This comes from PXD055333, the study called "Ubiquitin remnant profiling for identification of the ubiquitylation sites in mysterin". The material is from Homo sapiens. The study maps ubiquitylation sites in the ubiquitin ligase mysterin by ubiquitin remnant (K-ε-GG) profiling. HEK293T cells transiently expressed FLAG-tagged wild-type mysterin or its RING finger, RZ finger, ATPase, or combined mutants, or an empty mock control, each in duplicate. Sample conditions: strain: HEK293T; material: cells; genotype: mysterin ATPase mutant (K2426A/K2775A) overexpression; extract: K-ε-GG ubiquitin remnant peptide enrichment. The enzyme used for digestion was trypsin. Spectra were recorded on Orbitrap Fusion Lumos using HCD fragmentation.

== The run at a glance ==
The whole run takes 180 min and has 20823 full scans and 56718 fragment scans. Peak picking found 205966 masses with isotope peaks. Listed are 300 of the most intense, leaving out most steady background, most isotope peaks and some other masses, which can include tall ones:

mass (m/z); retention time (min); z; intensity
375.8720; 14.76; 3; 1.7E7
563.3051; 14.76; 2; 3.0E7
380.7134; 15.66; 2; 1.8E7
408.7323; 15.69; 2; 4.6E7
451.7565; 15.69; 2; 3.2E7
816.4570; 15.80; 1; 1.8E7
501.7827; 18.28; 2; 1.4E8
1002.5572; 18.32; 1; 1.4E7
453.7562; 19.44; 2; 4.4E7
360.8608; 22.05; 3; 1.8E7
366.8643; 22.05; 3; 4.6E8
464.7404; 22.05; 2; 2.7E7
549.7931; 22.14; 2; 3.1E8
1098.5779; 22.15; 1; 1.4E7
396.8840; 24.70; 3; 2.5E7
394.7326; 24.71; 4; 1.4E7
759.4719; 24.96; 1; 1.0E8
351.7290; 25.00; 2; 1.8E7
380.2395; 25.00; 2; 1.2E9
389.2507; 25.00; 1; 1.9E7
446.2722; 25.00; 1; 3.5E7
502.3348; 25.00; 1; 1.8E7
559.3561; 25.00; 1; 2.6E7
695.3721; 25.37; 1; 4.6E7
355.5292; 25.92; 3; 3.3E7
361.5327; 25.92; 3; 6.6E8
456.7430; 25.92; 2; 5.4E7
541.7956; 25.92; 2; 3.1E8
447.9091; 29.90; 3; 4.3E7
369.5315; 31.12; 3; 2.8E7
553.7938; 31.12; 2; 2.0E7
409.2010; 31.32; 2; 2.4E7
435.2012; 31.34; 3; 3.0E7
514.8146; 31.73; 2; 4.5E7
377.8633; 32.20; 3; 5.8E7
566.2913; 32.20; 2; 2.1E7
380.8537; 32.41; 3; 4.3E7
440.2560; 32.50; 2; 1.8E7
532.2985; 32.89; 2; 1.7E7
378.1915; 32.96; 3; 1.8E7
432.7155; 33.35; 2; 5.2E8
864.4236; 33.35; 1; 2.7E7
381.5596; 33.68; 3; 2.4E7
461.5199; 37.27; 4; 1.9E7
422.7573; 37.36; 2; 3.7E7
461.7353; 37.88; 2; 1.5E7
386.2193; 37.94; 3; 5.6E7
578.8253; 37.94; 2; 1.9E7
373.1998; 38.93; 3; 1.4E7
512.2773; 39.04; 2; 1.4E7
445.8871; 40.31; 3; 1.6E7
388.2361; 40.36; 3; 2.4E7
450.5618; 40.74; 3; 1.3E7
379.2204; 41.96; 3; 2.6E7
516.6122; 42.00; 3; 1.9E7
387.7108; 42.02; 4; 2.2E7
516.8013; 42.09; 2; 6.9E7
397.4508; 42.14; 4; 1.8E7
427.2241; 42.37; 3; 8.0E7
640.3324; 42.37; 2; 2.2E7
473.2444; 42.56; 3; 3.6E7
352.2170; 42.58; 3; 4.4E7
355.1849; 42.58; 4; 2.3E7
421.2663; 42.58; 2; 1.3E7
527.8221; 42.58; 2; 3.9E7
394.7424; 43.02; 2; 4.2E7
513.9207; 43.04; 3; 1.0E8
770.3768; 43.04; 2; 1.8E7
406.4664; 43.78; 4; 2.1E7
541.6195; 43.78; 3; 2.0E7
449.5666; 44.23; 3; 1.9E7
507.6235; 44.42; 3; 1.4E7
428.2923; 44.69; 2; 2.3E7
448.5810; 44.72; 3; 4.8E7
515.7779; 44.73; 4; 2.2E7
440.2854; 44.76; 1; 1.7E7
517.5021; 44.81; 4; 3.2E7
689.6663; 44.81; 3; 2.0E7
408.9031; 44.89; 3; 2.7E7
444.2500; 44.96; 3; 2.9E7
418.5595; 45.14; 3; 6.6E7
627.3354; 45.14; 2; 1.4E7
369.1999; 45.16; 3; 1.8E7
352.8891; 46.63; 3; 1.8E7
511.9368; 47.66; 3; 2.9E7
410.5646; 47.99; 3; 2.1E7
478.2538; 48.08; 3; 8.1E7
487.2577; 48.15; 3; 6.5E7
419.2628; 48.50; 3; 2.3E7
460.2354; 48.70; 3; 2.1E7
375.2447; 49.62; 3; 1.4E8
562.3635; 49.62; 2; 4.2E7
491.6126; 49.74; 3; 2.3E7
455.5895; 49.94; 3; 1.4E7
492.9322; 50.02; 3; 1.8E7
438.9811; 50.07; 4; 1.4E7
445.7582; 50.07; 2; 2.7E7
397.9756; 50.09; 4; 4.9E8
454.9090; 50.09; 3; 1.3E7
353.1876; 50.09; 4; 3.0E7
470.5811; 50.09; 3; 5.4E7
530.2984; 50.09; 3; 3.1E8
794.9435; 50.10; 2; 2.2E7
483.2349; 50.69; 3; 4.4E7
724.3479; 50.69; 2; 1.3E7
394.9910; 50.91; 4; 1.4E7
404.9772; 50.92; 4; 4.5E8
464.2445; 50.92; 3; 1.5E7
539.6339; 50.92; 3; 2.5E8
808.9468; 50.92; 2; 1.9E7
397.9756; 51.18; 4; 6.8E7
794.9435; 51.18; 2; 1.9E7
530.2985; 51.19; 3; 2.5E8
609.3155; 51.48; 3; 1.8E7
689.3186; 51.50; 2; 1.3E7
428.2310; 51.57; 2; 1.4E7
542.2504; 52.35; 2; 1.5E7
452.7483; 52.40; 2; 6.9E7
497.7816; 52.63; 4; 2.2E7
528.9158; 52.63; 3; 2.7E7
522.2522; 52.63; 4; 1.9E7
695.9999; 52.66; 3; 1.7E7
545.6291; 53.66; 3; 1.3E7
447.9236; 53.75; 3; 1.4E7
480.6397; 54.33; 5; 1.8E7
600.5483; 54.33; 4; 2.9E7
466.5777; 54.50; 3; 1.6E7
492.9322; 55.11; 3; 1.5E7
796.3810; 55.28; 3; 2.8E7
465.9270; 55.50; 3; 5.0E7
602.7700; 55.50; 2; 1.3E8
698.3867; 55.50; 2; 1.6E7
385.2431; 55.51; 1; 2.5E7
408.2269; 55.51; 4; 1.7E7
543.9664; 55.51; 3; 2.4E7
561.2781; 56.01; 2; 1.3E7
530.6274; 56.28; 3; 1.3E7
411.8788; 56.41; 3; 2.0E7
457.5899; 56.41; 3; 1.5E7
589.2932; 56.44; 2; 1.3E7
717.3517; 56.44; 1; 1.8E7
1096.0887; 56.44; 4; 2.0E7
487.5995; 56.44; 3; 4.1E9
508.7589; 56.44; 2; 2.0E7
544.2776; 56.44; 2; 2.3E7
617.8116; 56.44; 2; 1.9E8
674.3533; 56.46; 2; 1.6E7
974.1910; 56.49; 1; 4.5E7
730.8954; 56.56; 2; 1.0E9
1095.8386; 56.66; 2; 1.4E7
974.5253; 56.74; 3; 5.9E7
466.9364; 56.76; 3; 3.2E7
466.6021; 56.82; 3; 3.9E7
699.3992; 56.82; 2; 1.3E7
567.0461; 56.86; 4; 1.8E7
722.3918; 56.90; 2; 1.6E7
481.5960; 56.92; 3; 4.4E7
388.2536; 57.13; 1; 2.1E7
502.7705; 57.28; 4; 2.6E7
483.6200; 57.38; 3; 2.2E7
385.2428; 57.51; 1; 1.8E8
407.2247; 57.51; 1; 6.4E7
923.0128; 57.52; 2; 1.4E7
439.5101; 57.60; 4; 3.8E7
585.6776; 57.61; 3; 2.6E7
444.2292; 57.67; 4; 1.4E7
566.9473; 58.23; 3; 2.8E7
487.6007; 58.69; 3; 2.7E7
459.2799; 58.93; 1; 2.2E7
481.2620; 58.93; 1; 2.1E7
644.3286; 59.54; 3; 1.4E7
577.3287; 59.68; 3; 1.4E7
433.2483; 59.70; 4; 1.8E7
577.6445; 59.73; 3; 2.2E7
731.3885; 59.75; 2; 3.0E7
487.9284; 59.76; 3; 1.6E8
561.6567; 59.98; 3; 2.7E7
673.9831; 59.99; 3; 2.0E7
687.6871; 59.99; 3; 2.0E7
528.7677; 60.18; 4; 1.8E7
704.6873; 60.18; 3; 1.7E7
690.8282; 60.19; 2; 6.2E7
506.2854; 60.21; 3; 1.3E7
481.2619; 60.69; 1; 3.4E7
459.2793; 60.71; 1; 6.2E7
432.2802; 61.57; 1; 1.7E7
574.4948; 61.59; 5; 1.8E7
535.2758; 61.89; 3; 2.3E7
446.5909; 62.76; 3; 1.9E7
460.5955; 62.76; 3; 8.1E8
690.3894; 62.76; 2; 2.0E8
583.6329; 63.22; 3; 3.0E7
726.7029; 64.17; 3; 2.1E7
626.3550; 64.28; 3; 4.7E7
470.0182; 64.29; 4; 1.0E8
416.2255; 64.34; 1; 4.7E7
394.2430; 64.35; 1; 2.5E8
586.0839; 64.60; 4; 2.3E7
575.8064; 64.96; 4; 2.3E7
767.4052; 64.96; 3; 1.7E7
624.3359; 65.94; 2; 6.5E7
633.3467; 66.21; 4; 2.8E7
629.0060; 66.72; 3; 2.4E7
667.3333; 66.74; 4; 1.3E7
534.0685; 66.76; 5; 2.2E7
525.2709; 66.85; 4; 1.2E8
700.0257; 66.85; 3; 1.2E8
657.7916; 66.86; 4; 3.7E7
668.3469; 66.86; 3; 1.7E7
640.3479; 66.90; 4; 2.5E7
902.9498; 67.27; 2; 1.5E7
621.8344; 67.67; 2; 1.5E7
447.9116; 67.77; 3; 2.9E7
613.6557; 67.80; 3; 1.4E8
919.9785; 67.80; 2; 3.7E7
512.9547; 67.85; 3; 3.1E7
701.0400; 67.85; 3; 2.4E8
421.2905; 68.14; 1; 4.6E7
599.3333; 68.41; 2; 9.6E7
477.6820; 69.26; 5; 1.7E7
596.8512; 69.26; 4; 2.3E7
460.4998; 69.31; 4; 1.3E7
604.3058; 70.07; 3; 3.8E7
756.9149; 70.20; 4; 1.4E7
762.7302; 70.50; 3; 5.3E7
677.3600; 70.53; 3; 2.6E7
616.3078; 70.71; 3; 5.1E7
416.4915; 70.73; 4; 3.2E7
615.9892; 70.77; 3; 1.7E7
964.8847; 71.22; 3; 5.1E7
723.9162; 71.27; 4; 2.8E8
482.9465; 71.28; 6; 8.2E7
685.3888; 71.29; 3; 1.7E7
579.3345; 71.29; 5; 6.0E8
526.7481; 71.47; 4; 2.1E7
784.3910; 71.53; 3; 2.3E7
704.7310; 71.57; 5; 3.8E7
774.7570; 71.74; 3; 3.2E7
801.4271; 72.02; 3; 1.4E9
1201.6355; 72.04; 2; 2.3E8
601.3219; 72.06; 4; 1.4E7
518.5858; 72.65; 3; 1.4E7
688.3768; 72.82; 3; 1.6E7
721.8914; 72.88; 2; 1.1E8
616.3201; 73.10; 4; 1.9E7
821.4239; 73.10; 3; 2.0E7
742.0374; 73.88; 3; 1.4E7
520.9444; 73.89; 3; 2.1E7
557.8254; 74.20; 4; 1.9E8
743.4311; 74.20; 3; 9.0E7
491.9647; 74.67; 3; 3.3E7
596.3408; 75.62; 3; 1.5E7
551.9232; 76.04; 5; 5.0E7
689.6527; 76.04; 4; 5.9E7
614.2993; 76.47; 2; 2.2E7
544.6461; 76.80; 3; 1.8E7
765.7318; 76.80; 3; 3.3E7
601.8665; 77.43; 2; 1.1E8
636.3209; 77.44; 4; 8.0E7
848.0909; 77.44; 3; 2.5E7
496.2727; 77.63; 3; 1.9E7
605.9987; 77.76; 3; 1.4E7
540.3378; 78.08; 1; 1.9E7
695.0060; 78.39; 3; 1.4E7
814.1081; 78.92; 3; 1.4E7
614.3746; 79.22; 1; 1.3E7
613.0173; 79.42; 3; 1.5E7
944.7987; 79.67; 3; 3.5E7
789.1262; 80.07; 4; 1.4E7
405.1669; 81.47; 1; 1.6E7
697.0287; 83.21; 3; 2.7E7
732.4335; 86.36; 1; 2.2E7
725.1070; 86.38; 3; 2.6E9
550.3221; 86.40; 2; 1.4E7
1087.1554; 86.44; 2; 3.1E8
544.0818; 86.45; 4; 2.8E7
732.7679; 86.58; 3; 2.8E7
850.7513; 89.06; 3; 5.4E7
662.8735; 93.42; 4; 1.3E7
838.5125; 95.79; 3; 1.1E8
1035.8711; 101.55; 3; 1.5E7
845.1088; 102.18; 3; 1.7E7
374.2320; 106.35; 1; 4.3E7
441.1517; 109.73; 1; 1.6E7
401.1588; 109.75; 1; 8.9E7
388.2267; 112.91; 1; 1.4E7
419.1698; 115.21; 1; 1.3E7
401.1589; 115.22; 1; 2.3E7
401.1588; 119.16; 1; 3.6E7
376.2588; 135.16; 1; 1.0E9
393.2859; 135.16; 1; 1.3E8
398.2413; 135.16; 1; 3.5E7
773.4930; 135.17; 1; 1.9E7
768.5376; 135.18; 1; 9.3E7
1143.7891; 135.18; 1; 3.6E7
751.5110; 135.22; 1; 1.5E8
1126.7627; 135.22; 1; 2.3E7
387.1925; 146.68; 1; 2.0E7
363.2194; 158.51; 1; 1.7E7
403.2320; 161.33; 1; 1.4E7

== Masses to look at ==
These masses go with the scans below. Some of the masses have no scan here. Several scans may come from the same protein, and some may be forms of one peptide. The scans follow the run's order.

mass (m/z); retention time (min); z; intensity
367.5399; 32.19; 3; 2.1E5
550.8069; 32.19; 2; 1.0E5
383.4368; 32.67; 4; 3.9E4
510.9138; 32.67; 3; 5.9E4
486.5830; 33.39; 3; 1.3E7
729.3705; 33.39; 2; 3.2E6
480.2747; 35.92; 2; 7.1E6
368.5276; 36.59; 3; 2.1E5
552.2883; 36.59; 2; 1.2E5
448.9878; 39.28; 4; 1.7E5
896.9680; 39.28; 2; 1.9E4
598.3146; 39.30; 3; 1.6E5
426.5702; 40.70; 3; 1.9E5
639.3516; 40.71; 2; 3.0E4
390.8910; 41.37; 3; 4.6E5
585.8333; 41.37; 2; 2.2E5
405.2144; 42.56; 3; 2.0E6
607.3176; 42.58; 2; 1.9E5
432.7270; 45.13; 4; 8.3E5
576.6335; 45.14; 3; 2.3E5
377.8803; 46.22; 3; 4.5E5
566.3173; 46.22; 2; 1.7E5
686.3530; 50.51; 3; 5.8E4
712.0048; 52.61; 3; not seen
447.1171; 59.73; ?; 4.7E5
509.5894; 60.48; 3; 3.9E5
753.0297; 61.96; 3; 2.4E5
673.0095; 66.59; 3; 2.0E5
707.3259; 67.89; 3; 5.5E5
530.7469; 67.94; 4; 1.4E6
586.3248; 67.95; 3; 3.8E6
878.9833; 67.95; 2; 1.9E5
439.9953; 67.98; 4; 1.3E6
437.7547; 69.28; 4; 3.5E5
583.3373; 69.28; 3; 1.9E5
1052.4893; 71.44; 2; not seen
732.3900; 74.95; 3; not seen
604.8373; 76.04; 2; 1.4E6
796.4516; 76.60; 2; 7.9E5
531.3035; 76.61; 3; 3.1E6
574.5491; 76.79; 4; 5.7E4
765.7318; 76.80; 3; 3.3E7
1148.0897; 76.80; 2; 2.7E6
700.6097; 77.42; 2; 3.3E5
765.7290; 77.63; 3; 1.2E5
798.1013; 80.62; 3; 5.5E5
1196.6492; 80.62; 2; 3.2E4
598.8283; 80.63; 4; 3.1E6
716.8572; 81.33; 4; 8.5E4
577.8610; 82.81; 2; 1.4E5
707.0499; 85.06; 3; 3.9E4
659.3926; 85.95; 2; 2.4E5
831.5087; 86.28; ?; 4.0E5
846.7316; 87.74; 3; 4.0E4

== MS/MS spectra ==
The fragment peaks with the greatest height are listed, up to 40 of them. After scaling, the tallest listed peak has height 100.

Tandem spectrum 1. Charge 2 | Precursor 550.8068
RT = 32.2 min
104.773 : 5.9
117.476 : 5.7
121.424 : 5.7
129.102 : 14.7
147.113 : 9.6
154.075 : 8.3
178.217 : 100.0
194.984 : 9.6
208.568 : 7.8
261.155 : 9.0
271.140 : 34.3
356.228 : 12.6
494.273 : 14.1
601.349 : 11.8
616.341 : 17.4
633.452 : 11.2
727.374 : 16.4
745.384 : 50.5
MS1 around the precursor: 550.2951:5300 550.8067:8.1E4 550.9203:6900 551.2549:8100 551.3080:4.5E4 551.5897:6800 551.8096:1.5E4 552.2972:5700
Candidate: LK(+114.04)EGANINK [0.99]
From: Kinesin-like protein KIF1A (KIF1A, Q12756) (or a close relative)
Identified fragments:
ion	m/z
y1-H2O	129.102
y1	147.113
y2	261.155
b2	356.228
y6	616.341
b6	727.374
y7	745.384

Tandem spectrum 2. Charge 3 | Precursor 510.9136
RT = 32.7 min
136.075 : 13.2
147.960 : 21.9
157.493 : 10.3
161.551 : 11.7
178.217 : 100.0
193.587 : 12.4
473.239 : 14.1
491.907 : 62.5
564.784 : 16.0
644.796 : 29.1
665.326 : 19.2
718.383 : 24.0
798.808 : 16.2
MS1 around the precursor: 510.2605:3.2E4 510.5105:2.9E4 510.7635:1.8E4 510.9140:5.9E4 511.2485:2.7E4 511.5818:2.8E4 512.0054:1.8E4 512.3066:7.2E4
Candidate: K(+114.04)C(+57.02)C(+57.02)IHGSGLQTR [0.90]
From: dTDP-D-glucose 4,6-dehydratase (TGDS, O95455)
Identified fragments:
ion	m/z
y10++	564.784
y11++	644.796
y7	718.383

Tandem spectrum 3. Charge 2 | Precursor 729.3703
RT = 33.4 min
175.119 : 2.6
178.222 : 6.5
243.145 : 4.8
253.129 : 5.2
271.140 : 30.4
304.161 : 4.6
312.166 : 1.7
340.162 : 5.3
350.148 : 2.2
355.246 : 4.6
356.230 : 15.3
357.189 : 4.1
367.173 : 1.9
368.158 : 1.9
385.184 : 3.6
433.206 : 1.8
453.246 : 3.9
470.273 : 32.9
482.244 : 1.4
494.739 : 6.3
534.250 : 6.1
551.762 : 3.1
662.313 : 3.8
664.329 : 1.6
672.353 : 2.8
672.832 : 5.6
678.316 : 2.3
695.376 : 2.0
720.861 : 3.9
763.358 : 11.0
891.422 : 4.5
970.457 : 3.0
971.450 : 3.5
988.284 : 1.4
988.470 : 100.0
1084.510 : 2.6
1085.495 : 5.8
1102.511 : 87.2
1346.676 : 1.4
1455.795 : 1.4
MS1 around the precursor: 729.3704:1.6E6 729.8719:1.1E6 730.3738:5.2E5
Candidate: LK(+114.04)NPQTQTEER [0.99]
From: E3 ubiquitin-protein ligase RNF213 (RNF213, Q63HN8)
Identified fragments:
ion	m/z
y1	175.119
y2	304.161
int NPQ	340.162
b2	356.230
int K(+114.04)N	357.189
y3	433.206
b3-NH3	453.246
b3	470.273
y8++	494.739
y4	534.250
y9++	551.762
y5	662.313
y10++	672.832
b5	695.376
precursor-NH3++	720.861
y6	763.358
y7	891.422
y8-H2O	970.457
y8-NH3	971.450
y8	988.470
y9-H2O	1084.510
y9-NH3	1085.495
y9	1102.511

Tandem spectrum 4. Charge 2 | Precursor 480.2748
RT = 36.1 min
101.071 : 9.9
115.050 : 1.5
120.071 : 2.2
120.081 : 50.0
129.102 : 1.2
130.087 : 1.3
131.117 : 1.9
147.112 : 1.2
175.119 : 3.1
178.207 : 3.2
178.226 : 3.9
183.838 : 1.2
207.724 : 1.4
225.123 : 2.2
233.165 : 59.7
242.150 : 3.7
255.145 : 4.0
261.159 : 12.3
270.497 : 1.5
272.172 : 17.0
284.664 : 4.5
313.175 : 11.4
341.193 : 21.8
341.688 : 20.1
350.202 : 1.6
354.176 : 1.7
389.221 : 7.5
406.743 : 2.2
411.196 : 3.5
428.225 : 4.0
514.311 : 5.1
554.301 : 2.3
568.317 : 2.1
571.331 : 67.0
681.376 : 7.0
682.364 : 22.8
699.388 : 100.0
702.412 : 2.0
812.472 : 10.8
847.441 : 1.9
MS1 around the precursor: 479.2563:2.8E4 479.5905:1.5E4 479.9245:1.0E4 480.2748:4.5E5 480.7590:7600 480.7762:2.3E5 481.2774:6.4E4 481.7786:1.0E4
Candidate: FLQGK(+114.04)PR [0.99]
From: E3 ubiquitin-protein ligase RNF213 (RNF213, Q63HN8)
Identified fragments:
ion	m/z
immonium Q	101.071
immonium F	120.081
y1	175.119
a2	233.165
int LQ	242.150
y2-NH3	255.145
b2	261.159
y2	272.172
y5-NH3++	341.688
y5++	350.202
b3	389.221
y6++	406.743
b4-H2O	428.225
y3	514.311
y4-NH3	554.301
y4	571.331
y5-NH3	682.364
y5	699.388
y6	812.472

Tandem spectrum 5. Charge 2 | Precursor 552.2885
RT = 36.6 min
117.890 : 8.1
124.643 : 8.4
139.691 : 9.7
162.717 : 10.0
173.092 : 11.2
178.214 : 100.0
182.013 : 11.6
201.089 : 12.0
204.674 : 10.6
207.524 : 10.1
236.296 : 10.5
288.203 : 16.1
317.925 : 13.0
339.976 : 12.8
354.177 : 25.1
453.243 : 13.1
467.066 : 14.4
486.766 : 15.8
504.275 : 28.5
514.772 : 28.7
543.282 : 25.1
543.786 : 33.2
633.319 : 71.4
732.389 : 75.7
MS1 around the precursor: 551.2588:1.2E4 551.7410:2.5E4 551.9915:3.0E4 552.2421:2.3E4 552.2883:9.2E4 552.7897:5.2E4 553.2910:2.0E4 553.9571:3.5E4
Candidate: EK(+114.04)VESELR [0.99]
From: 14-3-3 protein theta (YWHAQ, P27348)
Identified fragments:
ion	m/z
y2	288.203
b2-H2O	354.177
b3-H2O	453.243
y4	504.275
precursor-H2O++	543.282
precursor-H2O++ isotope	543.786
y5	633.319
y6	732.389

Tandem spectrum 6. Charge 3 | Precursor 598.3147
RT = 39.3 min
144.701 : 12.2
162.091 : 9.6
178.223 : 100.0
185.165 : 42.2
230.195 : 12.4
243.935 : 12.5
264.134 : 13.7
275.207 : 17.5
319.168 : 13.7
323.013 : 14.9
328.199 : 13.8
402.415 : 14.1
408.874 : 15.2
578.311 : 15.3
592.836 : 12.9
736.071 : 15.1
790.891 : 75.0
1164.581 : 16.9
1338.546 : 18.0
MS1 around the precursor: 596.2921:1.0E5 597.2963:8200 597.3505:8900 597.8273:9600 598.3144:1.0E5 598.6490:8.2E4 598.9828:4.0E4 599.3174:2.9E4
Candidate: VISSIEQK(+114.04)TDTSDKK [0.90]
From: 14-3-3 protein theta (YWHAQ, P27348)
Identified fragments:
ion	m/z
a2	185.165
y2	275.207
y5	578.311
y13++	790.891
y9	1164.581

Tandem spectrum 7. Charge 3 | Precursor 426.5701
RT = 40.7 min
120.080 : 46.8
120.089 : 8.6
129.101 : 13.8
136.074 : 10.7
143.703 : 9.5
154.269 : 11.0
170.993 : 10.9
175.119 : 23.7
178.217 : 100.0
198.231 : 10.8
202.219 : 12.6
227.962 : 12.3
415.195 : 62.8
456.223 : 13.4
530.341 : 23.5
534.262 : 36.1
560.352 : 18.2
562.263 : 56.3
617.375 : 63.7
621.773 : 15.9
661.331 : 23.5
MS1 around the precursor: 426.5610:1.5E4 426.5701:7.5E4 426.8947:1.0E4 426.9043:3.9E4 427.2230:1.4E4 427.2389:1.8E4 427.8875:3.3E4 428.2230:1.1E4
Candidate: REEFVSIK(+114.04)R [0.99]
From: Protein regulator of cytokinesis 1 (PRC1, O43663)
Identified fragments:
ion	m/z
immonium F	120.080
y1	175.119
b3	415.195
y3	530.341
b4	562.263
y4	617.375
b5	661.331

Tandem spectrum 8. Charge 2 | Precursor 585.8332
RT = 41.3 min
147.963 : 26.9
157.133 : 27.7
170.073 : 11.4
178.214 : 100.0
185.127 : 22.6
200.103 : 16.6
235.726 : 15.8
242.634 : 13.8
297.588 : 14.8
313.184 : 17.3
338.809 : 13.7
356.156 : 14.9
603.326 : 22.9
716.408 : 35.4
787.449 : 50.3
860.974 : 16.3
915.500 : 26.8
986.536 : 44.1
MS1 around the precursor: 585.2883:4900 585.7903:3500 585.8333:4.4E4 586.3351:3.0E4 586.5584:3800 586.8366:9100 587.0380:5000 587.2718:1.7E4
Candidate: ALAQALK(+114.04)EGR [0.99]
From: C-terminal-binding protein 1 (CTBP1, Q13363) (or a close relative)
Identified fragments:
ion	m/z
a2	157.133
b2	185.127
int AQ	200.103
y4	603.326
y5	716.408
y6	787.449
y7	915.500
y8	986.536

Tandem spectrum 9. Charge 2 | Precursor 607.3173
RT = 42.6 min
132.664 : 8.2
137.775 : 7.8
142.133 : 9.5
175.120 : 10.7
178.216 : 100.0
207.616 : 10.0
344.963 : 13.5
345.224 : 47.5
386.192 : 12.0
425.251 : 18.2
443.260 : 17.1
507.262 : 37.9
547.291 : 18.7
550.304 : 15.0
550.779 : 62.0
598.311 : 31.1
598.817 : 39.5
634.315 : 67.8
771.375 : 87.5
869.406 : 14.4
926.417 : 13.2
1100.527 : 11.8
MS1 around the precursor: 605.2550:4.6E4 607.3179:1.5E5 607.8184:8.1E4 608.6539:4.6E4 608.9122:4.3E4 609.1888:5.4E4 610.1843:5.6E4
Candidate: LSK(+114.04)HSSDGLR [0.99]
From: E3 ubiquitin-protein ligase RNF213 (RNF213, Q63HN8)
Identified fragments:
ion	m/z
y1	175.120
y3	345.224
y7++	386.192
b3-H2O	425.251
b3	443.260
y8++	507.262
y5	547.291
y9++	550.779
precursor-H2O++	598.311
precursor-H2O++ isotope	598.817
y6	634.315
y7	771.375
b7	869.406
b8	926.417
y9	1100.527

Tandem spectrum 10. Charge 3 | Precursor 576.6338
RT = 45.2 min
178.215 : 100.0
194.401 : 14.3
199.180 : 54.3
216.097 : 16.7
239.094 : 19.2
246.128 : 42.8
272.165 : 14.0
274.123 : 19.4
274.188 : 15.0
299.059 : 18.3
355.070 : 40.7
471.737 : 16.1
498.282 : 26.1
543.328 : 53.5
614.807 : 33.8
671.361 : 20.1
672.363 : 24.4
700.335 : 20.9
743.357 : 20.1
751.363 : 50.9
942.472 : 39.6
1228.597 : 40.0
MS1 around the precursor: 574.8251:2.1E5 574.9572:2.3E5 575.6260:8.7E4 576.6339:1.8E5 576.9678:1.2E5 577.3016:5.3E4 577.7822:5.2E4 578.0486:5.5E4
Candidate: IIC(+57.02)ITNAK(+114.04)SDSHVR [0.90]
From: Integrator complex subunit 13 (INTS13, Q9NVM9)
Identified fragments:
ion	m/z
a2	199.180
int TN	216.097
int IC(+57.02)-CO	246.128
int IC(+57.02)	274.123
y2	274.188
y7++	471.737
y4	498.282
y10++	614.807
y6	700.335
y12++	751.363
y7	942.472
y10	1228.597

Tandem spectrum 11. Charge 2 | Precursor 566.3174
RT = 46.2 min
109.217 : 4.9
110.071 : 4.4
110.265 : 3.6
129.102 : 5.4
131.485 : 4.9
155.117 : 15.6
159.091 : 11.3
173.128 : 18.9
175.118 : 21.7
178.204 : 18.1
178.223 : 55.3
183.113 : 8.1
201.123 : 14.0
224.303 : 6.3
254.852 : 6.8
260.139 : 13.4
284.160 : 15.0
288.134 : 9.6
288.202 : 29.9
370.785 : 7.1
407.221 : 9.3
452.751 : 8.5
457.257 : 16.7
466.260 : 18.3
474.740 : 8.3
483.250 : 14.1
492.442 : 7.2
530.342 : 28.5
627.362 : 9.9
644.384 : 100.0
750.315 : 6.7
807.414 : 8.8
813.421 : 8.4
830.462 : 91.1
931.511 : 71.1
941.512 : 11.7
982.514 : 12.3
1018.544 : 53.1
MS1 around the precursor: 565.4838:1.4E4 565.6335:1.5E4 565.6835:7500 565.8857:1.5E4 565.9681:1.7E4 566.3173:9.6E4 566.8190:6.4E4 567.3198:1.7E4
Candidate: LSTWNK(+114.04)LR [0.99]
From: E3 ubiquitin-protein ligase RNF213 (RNF213, Q63HN8)
Identified fragments:
ion	m/z
immonium W	159.091
a2	173.128
y1	175.118
b2-H2O	183.113
b2	201.123
int TW-CO	260.139
b3-H2O	284.160
int TW	288.134
y2	288.202
y5-NH3++	407.221
y6-H2O++	457.257
y6++	466.260
y3	530.342
y4-NH3	627.362
y4	644.384
y5	830.462
y6	931.511
y7	1018.544

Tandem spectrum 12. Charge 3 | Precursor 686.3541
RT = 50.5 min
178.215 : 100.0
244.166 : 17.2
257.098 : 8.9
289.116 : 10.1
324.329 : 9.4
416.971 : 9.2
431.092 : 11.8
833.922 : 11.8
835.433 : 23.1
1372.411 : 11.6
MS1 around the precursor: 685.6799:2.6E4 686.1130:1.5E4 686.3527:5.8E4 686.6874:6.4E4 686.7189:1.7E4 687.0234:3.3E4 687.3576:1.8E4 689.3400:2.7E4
Candidate: SSNVYGPHQYPEK(+114.04)VIPK [0.60]
From: dTDP-D-glucose 4,6-dehydratase (TGDS, O95455), if the peptide is right
Identified fragments:
ion	m/z
y2	244.166
b3	289.116
y13++	835.433

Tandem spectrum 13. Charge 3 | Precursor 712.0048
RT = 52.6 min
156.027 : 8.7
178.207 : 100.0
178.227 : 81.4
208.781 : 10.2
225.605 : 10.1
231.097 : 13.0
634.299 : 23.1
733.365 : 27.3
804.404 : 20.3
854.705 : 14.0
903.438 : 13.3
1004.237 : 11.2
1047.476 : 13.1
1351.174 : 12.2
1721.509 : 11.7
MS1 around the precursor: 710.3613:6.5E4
Candidate: QLEMQK(+114.04)SQNEAVC(+57.02)EGLR [0.90]
From: Protein regulator of cytokinesis 1 (PRC1, O43663)
Identified fragments:
ion	m/z
y5	634.299
y6	733.365
y7	804.404
y9	1047.476

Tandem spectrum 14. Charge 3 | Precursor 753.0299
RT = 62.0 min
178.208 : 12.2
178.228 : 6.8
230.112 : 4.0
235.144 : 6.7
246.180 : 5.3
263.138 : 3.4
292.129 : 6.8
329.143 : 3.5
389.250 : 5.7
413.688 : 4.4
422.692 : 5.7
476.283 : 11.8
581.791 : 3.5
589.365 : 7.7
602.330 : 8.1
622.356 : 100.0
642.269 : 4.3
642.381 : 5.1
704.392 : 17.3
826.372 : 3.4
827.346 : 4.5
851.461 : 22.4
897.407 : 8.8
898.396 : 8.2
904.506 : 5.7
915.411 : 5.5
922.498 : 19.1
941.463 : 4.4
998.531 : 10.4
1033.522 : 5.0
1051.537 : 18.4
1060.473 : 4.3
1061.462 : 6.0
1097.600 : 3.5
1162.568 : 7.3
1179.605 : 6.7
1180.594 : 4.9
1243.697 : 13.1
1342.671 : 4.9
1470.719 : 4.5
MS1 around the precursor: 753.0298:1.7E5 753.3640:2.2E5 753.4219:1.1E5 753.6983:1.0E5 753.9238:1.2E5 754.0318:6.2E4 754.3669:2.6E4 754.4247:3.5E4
Candidate: QTIDNSQGAYQEAFDISK(+114.04)K [0.99]
From: 14-3-3 protein theta (YWHAQ, P27348)
Identified fragments:
ion	m/z
b2	230.112
int YQ	292.129
int QEA	329.143
y2	389.250
y3	476.283
y9-NH3++	581.791
y4	589.365
b6-NH3	642.269
y5	704.392
b8-H2O	826.372
b8-NH3	827.346
y6	851.461
b9-H2O	897.407
b9-NH3	898.396
b9	915.411
y7	922.498
y8-H2O	1033.522
y8	1051.537
b10-H2O	1060.473
b10-NH3	1061.462
y9-NH3	1162.568
y9	1179.605
y10	1342.671
y12	1470.719

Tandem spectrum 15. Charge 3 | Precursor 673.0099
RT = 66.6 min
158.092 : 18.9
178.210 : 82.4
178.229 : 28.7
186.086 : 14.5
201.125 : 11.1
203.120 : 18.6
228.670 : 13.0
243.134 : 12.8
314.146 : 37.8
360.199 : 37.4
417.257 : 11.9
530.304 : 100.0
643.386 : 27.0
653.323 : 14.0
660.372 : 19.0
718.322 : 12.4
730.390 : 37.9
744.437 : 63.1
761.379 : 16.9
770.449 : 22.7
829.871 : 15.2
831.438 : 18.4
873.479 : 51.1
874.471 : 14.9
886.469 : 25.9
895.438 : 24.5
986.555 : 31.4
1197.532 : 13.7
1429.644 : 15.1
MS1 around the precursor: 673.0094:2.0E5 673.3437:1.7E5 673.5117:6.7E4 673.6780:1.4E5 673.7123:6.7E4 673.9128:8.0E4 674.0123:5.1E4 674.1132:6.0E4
Candidate: NAQLDC(+57.02)SK(+114.04)LETLGIGQR [0.99]
From: Methionine adenosyltransferase 2 subunit beta (MAT2B, Q9NZL9)
Identified fragments:
ion	m/z
a2	158.092
b2	186.086
int LE	243.134
b3	314.146
y3	360.199
y5	530.304
y6	643.386
y7	744.437
y8	873.479
y9	986.555

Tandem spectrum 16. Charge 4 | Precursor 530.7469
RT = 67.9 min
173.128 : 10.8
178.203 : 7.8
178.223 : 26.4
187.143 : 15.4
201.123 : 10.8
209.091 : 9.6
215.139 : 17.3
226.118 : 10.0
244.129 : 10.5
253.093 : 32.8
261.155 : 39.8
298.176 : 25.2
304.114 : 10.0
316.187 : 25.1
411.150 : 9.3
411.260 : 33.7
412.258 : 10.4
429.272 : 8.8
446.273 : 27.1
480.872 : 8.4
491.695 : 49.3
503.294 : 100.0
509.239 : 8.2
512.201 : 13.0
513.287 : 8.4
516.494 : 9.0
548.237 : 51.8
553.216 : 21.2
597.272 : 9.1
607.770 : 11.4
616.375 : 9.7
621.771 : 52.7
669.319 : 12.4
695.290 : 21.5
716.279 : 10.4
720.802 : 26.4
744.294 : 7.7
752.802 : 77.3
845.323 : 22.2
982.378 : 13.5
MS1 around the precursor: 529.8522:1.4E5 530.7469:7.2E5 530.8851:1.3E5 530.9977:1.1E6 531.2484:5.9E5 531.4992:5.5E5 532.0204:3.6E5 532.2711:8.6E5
Candidate: HDWNYEHLFM(+15.99)DIK(+114.04)NK [0.99]
From: E3 ubiquitin-protein ligase RNF213 (RNF213, Q63HN8)
Identified fragments:
ion	m/z
y2-NH3	244.129
b2	253.093
y2	261.155
b7++	491.695
y3	503.294
b8++	548.237
b4	553.216
y4	616.375
b9++	621.771
b10++	695.290
b5	716.279
b11-NH3++	744.294
b11++	752.802
b6	845.323
b7	982.378

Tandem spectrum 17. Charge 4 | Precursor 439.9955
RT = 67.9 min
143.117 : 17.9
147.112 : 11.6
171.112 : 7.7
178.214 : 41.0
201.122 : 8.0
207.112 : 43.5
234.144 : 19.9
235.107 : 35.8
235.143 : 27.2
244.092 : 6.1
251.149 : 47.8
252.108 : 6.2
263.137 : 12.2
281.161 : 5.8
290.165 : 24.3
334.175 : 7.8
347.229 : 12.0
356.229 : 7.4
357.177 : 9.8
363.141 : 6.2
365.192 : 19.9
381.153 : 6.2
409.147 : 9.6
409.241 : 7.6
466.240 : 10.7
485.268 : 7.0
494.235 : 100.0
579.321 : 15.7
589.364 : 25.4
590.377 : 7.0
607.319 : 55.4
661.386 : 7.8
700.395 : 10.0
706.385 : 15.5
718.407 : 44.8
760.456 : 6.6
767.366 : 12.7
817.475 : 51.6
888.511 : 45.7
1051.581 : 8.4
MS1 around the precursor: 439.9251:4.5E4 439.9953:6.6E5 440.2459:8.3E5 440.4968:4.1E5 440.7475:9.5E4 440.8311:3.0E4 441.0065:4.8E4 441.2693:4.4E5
Candidate: LHNEIVYAVEK(+114.04)LSK [0.99]
From: E3 ubiquitin-protein ligase RNF213 (RNF213, Q63HN8)
Identified fragments:
ion	m/z
int AV-CO	143.117
y1	147.112
int AV	171.112
int LS	201.122
int YA-CO	207.112
y2	234.144
int YA	235.107
int VY-CO	235.143
int NE	244.092
b2	251.149
int HN	252.108
int VY	263.137
int VYA	334.175
y3	347.229
int K(+114.04)L	356.229
int NEI	357.177
int HNE-H2O	363.141
b3	365.192
int HNE	381.153
y6++	409.241
a4	466.240
int EK(+114.04)L	485.268
b4	494.235
a5	579.321
y4	589.364
b5	607.319
y5-H2O	700.395
b6	706.385
y5	718.407
y6	817.475
y7	888.511
y8	1051.581

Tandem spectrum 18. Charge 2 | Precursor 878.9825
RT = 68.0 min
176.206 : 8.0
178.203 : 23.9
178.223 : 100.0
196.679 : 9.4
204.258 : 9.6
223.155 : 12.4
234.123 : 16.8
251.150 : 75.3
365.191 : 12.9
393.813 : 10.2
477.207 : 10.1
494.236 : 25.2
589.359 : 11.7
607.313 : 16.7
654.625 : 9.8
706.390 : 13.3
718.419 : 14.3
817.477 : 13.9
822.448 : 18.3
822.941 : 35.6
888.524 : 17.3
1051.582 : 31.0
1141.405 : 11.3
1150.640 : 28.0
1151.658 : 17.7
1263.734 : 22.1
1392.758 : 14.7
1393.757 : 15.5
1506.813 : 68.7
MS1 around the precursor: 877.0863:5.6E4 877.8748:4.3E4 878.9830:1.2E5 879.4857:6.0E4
The same neutral mass as scan 17, at another charge and at about the same time. The peaks in common include scan 17's b4, b5, b6, y4, y5, y6, y7 and y8.
Candidate: LHNEIVYAVEK(+114.04)LSK [0.95]
From: E3 ubiquitin-protein ligase RNF213 (RNF213, Q63HN8)
Identified fragments:
ion	m/z
a2	223.155
b2	251.150
b3	365.191
b4-NH3	477.207
b4	494.236
y4	589.359
b5	607.313
b6	706.390
y5	718.419
y6	817.477
y13++	822.448
y7	888.524
y8	1051.582
y9	1150.640
y10	1263.734
y11	1392.758
y11 isotope	1393.757
y12	1506.813

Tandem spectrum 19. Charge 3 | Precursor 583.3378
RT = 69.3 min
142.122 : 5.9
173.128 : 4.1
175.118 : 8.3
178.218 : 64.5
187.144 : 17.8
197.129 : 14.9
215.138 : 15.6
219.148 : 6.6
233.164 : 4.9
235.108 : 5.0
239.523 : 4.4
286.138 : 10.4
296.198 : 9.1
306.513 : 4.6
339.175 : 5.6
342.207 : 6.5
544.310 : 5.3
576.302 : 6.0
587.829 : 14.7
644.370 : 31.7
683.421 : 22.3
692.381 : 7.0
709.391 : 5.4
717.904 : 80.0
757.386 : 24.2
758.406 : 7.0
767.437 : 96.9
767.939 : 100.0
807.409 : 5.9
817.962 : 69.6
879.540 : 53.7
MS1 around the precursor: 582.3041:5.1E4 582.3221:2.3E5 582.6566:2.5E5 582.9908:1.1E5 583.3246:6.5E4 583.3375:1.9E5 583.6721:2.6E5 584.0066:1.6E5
Candidate: ITVFLSTWNK(+114.04)LRR [0.99]
From: E3 ubiquitin-protein ligase RNF213 (RNF213, Q63HN8)
Identified fragments:
ion	m/z
y1	175.118
a2	187.144
b2-H2O	197.129
b2	215.138
b3-H2O	296.198
y7++	544.310
y8++	587.829
y9++	644.370
b11++	709.391
y10++	717.904
y11++	767.437
y11++ isotope	767.939
y12++	817.962

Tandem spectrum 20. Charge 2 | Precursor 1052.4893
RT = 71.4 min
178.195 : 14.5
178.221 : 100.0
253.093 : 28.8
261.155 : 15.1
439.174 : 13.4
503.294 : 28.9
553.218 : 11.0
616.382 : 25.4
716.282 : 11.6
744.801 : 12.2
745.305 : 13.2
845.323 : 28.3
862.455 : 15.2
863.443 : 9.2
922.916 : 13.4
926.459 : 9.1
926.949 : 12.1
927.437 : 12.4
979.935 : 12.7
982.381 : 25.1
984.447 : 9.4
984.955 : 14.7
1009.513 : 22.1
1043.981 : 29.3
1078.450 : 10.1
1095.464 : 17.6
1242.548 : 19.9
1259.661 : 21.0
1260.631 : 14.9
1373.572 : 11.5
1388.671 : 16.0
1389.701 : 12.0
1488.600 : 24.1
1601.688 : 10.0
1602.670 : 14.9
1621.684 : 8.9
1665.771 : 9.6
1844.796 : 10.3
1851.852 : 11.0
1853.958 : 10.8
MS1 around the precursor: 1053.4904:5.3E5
Relative to scan 16, this peptide measures about 15.99 Da lighter. Shared peaks include that scan's b2, b4, b5, b6, b7, y2, y3 and y4. Moved by the same mass, divided by the ion's charge: that scan's b11++ to 744.801.
Candidate: HDWNYEHLFMDIK(+114.04)NK [0.95]
From: E3 ubiquitin-protein ligase RNF213 (RNF213, Q63HN8)
Identified fragments:
ion	m/z
b2	253.093
y2	261.155
b3	439.174
y3	503.294
b4	553.218
y4	616.382
b5	716.282
b11++	744.801
b11++ isotope	745.305
b6	845.323
y6	862.455
y13++	926.459
b7	982.381
y7	1009.513
precursor-NH3++	1043.981
b8-NH3	1078.450
b8	1095.464
b9	1242.548
y9	1259.661
b10	1373.572
b11	1488.600
b12	1601.688

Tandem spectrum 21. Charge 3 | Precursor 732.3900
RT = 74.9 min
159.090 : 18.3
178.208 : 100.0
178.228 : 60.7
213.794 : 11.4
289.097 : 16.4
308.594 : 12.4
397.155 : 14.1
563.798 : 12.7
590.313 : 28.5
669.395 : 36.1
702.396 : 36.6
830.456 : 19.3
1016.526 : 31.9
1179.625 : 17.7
Candidate: C(+57.02)QLK(+114.04)HTIALWQFLSAHK [0.90]
From: E3 ubiquitin-protein ligase RNF213 (RNF213, Q63HN8)
Identified fragments:
ion	m/z
immonium W	159.090
b2	289.097
b9++	590.313
y6	702.396
y7	830.456
y8	1016.526
b9	1179.625

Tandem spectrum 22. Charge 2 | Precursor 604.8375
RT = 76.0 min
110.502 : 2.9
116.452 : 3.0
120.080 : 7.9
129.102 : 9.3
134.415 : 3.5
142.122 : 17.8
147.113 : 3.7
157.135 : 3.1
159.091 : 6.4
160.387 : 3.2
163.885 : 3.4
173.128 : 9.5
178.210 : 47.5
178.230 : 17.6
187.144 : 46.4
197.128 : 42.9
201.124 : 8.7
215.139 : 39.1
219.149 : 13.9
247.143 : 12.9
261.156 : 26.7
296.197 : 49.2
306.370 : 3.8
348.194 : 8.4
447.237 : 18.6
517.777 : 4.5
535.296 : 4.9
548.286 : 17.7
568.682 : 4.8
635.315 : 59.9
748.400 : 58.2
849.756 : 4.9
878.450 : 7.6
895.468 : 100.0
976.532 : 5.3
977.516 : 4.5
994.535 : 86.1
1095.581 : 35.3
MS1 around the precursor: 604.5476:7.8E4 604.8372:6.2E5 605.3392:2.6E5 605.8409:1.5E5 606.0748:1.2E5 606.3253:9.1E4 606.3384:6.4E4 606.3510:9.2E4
Candidate: ITVFLSTWNK [0.99]
From: E3 ubiquitin-protein ligase RNF213 (RNF213, Q63HN8)
Identified fragments:
ion	m/z
immonium F	120.080
y1-H2O	129.102
y1	147.113
immonium W	159.091
int TV-CO	173.128
a2	187.144
b2-H2O	197.128
int TV	201.124
b2	215.139
int VF-CO	219.149
int VF	247.143
y2	261.156
b3-H2O	296.197
int TVF	348.194
y3	447.237
y4	548.286
y5	635.315
y6	748.400
y7-NH3	878.450
y7	895.468
y8-H2O	976.532
y8-NH3	977.516
y8	994.535
y9	1095.581

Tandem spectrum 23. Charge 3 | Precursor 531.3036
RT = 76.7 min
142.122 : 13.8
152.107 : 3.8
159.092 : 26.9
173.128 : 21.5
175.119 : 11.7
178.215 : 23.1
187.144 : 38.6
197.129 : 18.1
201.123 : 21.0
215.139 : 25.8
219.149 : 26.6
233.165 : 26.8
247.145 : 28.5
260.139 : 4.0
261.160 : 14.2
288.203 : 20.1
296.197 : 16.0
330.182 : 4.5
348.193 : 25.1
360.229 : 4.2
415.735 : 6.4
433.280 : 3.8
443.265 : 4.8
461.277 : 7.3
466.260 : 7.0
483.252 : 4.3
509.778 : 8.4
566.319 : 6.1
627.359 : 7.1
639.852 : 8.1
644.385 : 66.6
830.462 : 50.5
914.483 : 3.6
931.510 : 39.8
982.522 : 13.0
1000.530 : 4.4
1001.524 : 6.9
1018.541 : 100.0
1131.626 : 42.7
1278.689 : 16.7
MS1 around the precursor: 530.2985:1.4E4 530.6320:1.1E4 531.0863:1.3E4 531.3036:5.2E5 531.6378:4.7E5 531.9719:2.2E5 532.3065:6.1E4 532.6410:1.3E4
Compared with scan 19, this peptide measures about 156.10 Da lighter. Recurring here: scan 19's b2 and y1. Moved by the same mass, divided by the ion's charge: that scan's y7++ to 466.260 (y6++ here), y8++ to 509.778 (y7++ here), y9++ to 566.319 (y8++ here), y10++ to 639.852 (y9++ here).
Candidate: ITVFLSTWNK(+114.04)LR [0.99]
From: E3 ubiquitin-protein ligase RNF213 (RNF213, Q63HN8)
Identified fragments:
ion	m/z
immonium W	159.092
int TV-CO	173.128
y1	175.119
a2	187.144
b2-H2O	197.129
int TV	201.123
b2	215.139
int VF-CO	219.149
int FL-CO	233.165
int VF	247.145
int FL	261.160
y2	288.203
b3-H2O	296.197
int TVF-H2O	330.182
int TVF	348.193
int VFL	360.229
y5++	415.735
a4	433.280
b4-H2O	443.265
b4	461.277
y6++	466.260
y7++	509.778
y8++	566.319
y4-NH3	627.359
y9++	639.852
y4	644.385
y5	830.462
y6-NH3	914.483
y6	931.510
y7-H2O	1000.530
y7-NH3	1001.524
y7	1018.541
y8	1131.626
y9	1278.689

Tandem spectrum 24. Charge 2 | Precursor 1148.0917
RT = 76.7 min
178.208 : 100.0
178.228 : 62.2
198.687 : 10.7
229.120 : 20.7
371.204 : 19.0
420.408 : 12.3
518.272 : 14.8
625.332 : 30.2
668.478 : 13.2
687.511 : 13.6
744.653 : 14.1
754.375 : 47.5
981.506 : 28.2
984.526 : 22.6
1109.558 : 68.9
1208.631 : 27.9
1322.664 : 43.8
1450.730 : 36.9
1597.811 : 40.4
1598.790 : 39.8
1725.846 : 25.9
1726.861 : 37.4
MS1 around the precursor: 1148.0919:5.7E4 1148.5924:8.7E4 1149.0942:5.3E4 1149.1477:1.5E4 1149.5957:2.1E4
Candidate: DLVK(+114.04)QFQNVQQVEYSSIR [0.99]
From: E3 ubiquitin-protein ligase RNF213 (RNF213, Q63HN8)
Identified fragments:
ion	m/z
b2	229.120
int K(+114.04)Q	371.204
int K(+114.04)QF	518.272
y5	625.332
y6	754.375
y8	981.506
y9	1109.558
y10	1208.631
y11	1322.664
y12	1450.730
y13	1597.811
y14	1725.846
y14 isotope	1726.861

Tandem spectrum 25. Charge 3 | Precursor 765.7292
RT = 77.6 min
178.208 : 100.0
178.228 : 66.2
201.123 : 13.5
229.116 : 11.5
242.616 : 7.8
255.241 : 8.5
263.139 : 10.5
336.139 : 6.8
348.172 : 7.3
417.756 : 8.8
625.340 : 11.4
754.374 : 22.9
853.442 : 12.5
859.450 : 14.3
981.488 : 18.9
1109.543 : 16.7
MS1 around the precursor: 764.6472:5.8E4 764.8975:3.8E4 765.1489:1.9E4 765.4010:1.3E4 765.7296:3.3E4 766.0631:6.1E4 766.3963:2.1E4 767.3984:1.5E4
Same neutral mass as scan 24, in a different charge state. Recurring here: that scan's b2, y5, y6, y8 and y9.
Candidate: DLVK(+114.04)QFQNVQQVEYSSIR [0.90]
From: E3 ubiquitin-protein ligase RNF213 (RNF213, Q63HN8)
Identified fragments:
ion	m/z
a2	201.123
b2	229.116
y5	625.340
y6	754.374
y7	853.442
y8	981.488
y9	1109.543

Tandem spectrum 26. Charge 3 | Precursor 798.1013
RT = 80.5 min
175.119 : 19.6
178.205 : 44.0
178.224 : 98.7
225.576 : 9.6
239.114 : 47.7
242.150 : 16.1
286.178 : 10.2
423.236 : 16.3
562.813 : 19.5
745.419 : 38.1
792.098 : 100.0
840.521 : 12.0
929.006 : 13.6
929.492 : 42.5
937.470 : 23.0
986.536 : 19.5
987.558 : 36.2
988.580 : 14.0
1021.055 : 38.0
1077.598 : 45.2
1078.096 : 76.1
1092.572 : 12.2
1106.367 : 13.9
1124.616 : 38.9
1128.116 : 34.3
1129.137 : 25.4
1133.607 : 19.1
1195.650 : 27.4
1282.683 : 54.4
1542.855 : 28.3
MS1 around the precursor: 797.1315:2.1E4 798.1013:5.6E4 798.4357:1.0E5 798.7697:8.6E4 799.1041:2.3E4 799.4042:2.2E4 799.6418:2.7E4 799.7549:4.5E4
Candidate: HTIALWQFLSAHK(+114.04)SEQLLR [0.99]
From: E3 ubiquitin-protein ligase RNF213 (RNF213, Q63HN8)
Identified fragments:
ion	m/z
y1	175.119
b2	239.114
int QL	242.150
int TIA	286.178
b4	423.236
y8++	562.813
y6	745.419
precursor-H2O+++	792.098
y7	987.558
y16++	1021.055
y17++	1077.598
y17++ isotope	1078.096
y8	1124.616
y18++	1128.116
y9	1195.650
y10	1282.683
y12	1542.855

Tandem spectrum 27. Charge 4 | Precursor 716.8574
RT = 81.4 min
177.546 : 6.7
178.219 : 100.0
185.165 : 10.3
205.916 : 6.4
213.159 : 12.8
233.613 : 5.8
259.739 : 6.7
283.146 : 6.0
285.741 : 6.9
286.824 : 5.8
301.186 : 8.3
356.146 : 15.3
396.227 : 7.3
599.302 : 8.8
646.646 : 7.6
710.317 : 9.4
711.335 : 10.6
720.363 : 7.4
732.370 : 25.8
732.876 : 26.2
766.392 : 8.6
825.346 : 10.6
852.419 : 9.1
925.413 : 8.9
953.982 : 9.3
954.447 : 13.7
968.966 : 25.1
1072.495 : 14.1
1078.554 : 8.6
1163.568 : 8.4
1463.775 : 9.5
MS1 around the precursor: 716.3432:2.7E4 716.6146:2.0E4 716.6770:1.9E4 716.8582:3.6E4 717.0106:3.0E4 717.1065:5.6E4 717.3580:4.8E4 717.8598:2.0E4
Candidate: VLVFNPEEPDGGFPGLK(+114.04)WGGTHDGPK [0.60]
From: Kinesin-like protein KIF18B (KIF18B, Q86Y91), if the peptide is right
Identified fragments:
ion	m/z
a2	185.165
b2	213.159
y3	301.186
int PEE	356.146
y7	711.335
y13++	732.370
y13++ isotope	732.876
y9	954.447
y18++	968.966

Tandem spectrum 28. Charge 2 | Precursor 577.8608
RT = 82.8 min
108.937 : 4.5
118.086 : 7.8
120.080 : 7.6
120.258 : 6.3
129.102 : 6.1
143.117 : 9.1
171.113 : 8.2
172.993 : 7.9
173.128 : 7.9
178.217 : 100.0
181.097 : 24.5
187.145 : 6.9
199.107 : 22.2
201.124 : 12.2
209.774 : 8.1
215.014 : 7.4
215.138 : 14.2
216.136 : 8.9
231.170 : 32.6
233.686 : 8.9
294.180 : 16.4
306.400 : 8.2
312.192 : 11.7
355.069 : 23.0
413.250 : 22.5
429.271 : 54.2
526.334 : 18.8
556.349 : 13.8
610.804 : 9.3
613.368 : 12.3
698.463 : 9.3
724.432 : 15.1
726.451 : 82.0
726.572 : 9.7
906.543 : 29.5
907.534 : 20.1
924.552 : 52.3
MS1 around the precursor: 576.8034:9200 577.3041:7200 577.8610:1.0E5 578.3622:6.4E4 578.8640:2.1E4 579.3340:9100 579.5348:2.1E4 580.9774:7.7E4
Candidate: LSLK(+114.04)GIPTLV [0.99]
From: E3 ubiquitin-protein ligase RNF213 (RNF213, Q63HN8)
Identified fragments:
ion	m/z
y1	118.086
int GI-CO	143.117
int GI	171.113
a2	173.128
int PT-H2O	181.097
int TL-CO	187.145
int PT	199.107
b2	201.124
int TL	215.138
y2	231.170
int IPT-H2O	294.180
int IPT	312.192
int LK(+114.04)G	413.250
y4	429.271
int LK(+114.04)GI	526.334
b4	556.349
b5	613.368
b6	726.451
b8-H2O	906.543
b8	924.552

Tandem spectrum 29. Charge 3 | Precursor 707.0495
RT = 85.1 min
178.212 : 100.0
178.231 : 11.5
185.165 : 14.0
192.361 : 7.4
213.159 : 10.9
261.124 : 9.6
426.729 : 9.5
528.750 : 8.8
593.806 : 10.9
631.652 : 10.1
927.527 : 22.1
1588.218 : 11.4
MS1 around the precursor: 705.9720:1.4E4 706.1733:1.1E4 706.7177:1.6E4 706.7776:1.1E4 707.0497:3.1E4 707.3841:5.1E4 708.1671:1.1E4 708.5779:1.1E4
Candidate: IVEPYVTWGFPNLK(+114.04)SVR [0.60]
From: Ribosomal protein uL30-like (RPL7L1, Q6DKI1), if the peptide is right
Identified fragments:
ion	m/z
a2	185.165
b2	213.159
y7	927.527

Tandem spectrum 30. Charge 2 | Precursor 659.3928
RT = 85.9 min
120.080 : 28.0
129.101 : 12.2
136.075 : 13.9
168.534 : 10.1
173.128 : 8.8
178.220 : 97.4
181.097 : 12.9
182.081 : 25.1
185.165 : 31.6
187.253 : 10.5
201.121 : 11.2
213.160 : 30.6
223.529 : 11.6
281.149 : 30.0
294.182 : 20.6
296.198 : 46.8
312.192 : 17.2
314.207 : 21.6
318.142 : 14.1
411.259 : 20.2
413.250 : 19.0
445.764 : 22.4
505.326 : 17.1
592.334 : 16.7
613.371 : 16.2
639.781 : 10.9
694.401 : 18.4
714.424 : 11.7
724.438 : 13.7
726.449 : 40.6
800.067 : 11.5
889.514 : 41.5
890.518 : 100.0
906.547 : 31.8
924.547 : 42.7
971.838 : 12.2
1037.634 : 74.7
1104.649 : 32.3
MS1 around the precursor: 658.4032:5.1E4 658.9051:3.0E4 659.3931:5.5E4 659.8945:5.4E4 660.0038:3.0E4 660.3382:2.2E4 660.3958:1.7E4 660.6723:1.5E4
Compared with scan 28, this peptide measures about 163.06 Da heavier. Shared peaks include scan 28's b2, b5, b6 and b8. Moved by the same mass: that scan's y1 to 281.149 (y2 here), y4 to 592.334 (y5 here).
Candidate: LSLK(+114.04)GIPTLVY [0.99]
From: E3 ubiquitin-protein ligase RNF213 (RNF213, Q63HN8)
Identified fragments:
ion	m/z
immonium Y	136.075
a2	173.128
y1	182.081
b2	201.121
y2	281.149
int IPT-H2O	294.182
b3-H2O	296.198
int IPT	312.192
b3	314.207
int PTLV	411.259
int LK(+114.04)G	413.250
y5	592.334
b5	613.371
b6	726.449
b8-H2O	906.547
b8	924.547
b9	1037.634

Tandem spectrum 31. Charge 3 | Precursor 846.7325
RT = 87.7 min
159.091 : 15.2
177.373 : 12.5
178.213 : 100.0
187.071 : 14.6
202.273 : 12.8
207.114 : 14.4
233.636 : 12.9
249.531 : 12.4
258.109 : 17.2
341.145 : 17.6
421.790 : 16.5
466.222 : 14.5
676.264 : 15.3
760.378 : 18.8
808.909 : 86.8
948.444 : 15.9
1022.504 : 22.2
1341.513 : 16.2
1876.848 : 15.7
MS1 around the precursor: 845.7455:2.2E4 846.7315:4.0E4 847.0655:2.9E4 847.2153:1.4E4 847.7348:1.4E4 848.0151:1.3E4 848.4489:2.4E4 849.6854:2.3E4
Candidate: GEATVSFDDPPSAK(+114.04)AAIDWFDGK [0.85]
From: RNA-binding protein FUS (FUS, P35637) (or a close relative)
Identified fragments:
ion	m/z
immonium W	159.091
b2	187.071
b3	258.109
b4-H2O	341.145
y4	466.222
y13++	760.378
y14++	808.909
y9	1022.504

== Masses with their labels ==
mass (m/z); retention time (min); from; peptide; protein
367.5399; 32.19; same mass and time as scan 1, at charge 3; LK(+114.04)EGANINK; KIF1A (or a close relative)
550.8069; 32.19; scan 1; LK(+114.04)EGANINK; KIF1A (or a close relative)
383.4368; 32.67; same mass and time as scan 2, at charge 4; K(+114.04)C(+57.02)C(+57.02)IHGSGLQTR; TGDS
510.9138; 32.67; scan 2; K(+114.04)C(+57.02)C(+57.02)IHGSGLQTR; TGDS
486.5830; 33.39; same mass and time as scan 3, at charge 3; LK(+114.04)NPQTQTEER; RNF213
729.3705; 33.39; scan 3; LK(+114.04)NPQTQTEER; RNF213
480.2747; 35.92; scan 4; FLQGK(+114.04)PR; RNF213
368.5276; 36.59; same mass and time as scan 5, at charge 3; EK(+114.04)VESELR; YWHAQ
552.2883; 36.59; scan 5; EK(+114.04)VESELR; YWHAQ
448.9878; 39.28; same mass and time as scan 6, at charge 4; VISSIEQK(+114.04)TDTSDKK; YWHAQ
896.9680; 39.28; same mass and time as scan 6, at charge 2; VISSIEQK(+114.04)TDTSDKK; YWHAQ
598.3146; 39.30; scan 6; VISSIEQK(+114.04)TDTSDKK; YWHAQ
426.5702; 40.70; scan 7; REEFVSIK(+114.04)R; PRC1
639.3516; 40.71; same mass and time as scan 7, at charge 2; REEFVSIK(+114.04)R; PRC1
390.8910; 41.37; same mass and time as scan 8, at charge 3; ALAQALK(+114.04)EGR; CTBP1 (or a close relative)
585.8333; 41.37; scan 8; ALAQALK(+114.04)EGR; CTBP1 (or a close relative)
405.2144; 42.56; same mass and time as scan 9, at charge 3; LSK(+114.04)HSSDGLR; RNF213
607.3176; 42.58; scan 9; LSK(+114.04)HSSDGLR; RNF213
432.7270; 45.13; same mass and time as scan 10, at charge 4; IIC(+57.02)ITNAK(+114.04)SDSHVR; INTS13
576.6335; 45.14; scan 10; IIC(+57.02)ITNAK(+114.04)SDSHVR; INTS13
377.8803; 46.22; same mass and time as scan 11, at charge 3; LSTWNK(+114.04)LR; RNF213
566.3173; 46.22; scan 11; LSTWNK(+114.04)LR; RNF213
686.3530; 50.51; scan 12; SSNVYGPHQYPEK(+114.04)VIPK (uncertain); TGDS, if the peptide is right
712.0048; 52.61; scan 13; QLEMQK(+114.04)SQNEAVC(+57.02)EGLR; PRC1
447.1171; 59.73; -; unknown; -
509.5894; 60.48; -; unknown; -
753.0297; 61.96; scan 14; QTIDNSQGAYQEAFDISK(+114.04)K; YWHAQ
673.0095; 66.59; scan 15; NAQLDC(+57.02)SK(+114.04)LETLGIGQR; MAT2B
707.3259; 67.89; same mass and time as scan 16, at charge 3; HDWNYEHLFM(+15.99)DIK(+114.04)NK; RNF213
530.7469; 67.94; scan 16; HDWNYEHLFM(+15.99)DIK(+114.04)NK; RNF213
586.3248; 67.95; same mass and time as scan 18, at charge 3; LHNEIVYAVEK(+114.04)LSK; RNF213
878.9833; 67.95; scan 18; LHNEIVYAVEK(+114.04)LSK; RNF213
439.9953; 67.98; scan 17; LHNEIVYAVEK(+114.04)LSK; RNF213
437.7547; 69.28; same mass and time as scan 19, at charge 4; ITVFLSTWNK(+114.04)LRR; RNF213
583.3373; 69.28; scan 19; ITVFLSTWNK(+114.04)LRR; RNF213
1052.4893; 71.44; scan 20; HDWNYEHLFMDIK(+114.04)NK; RNF213
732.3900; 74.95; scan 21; C(+57.02)QLK(+114.04)HTIALWQFLSAHK; RNF213
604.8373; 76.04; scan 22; ITVFLSTWNK; RNF213
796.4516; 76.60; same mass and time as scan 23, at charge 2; ITVFLSTWNK(+114.04)LR; RNF213
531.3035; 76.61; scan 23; ITVFLSTWNK(+114.04)LR; RNF213
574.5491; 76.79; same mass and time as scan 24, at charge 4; DLVK(+114.04)QFQNVQQVEYSSIR; RNF213
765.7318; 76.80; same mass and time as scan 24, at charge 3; DLVK(+114.04)QFQNVQQVEYSSIR; RNF213
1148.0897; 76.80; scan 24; DLVK(+114.04)QFQNVQQVEYSSIR; RNF213
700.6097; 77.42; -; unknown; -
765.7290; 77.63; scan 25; DLVK(+114.04)QFQNVQQVEYSSIR; RNF213
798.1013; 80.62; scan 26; HTIALWQFLSAHK(+114.04)SEQLLR; RNF213
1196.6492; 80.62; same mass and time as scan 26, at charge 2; HTIALWQFLSAHK(+114.04)SEQLLR; RNF213
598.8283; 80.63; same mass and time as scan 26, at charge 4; HTIALWQFLSAHK(+114.04)SEQLLR; RNF213
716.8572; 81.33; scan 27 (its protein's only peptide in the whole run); VLVFNPEEPDGGFPGLK(+114.04)WGGTHDGPK (uncertain); KIF18B, if the peptide is right (rests on one peptide)
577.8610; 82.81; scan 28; LSLK(+114.04)GIPTLV; RNF213
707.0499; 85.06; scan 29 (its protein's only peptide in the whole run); IVEPYVTWGFPNLK(+114.04)SVR (uncertain); RPL7L1, if the peptide is right (rests on one peptide)
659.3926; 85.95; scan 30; LSLK(+114.04)GIPTLVY; RNF213
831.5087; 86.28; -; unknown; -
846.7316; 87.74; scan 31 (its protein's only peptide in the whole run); GEATVSFDDPPSAK(+114.04)AAIDWFDGK; FUS (or a close relative) (rests on one peptide)

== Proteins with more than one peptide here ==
- Scans 3, 4, 9, 11, 16, 17, 18, 19, 20, 21, 22, 23, 24, 25, 26, 28 and 30: 14 peptides of E3 ubiquitin-protein ligase RNF213 (RNF213, Q63HN8). These scans cover residues 4793-4810, 4813-4822, 4829-4841, 4890-4903, 4964-4981, 4983-4997, 5070-5092 and 5141-5151 of its 5207 residues.
- Scans 5, 6 and 14: 3 peptides of 14-3-3 protein theta (YWHAQ, P27348). These scans cover residues 61-75, 84-91 and 140-158 of its 245 residues.
- Scans 7 and 13: 2 peptides of Protein regulator of cytokinesis 1 (PRC1, O43663). These scans cover residues 171-179 and 224-240 of its 620 residues.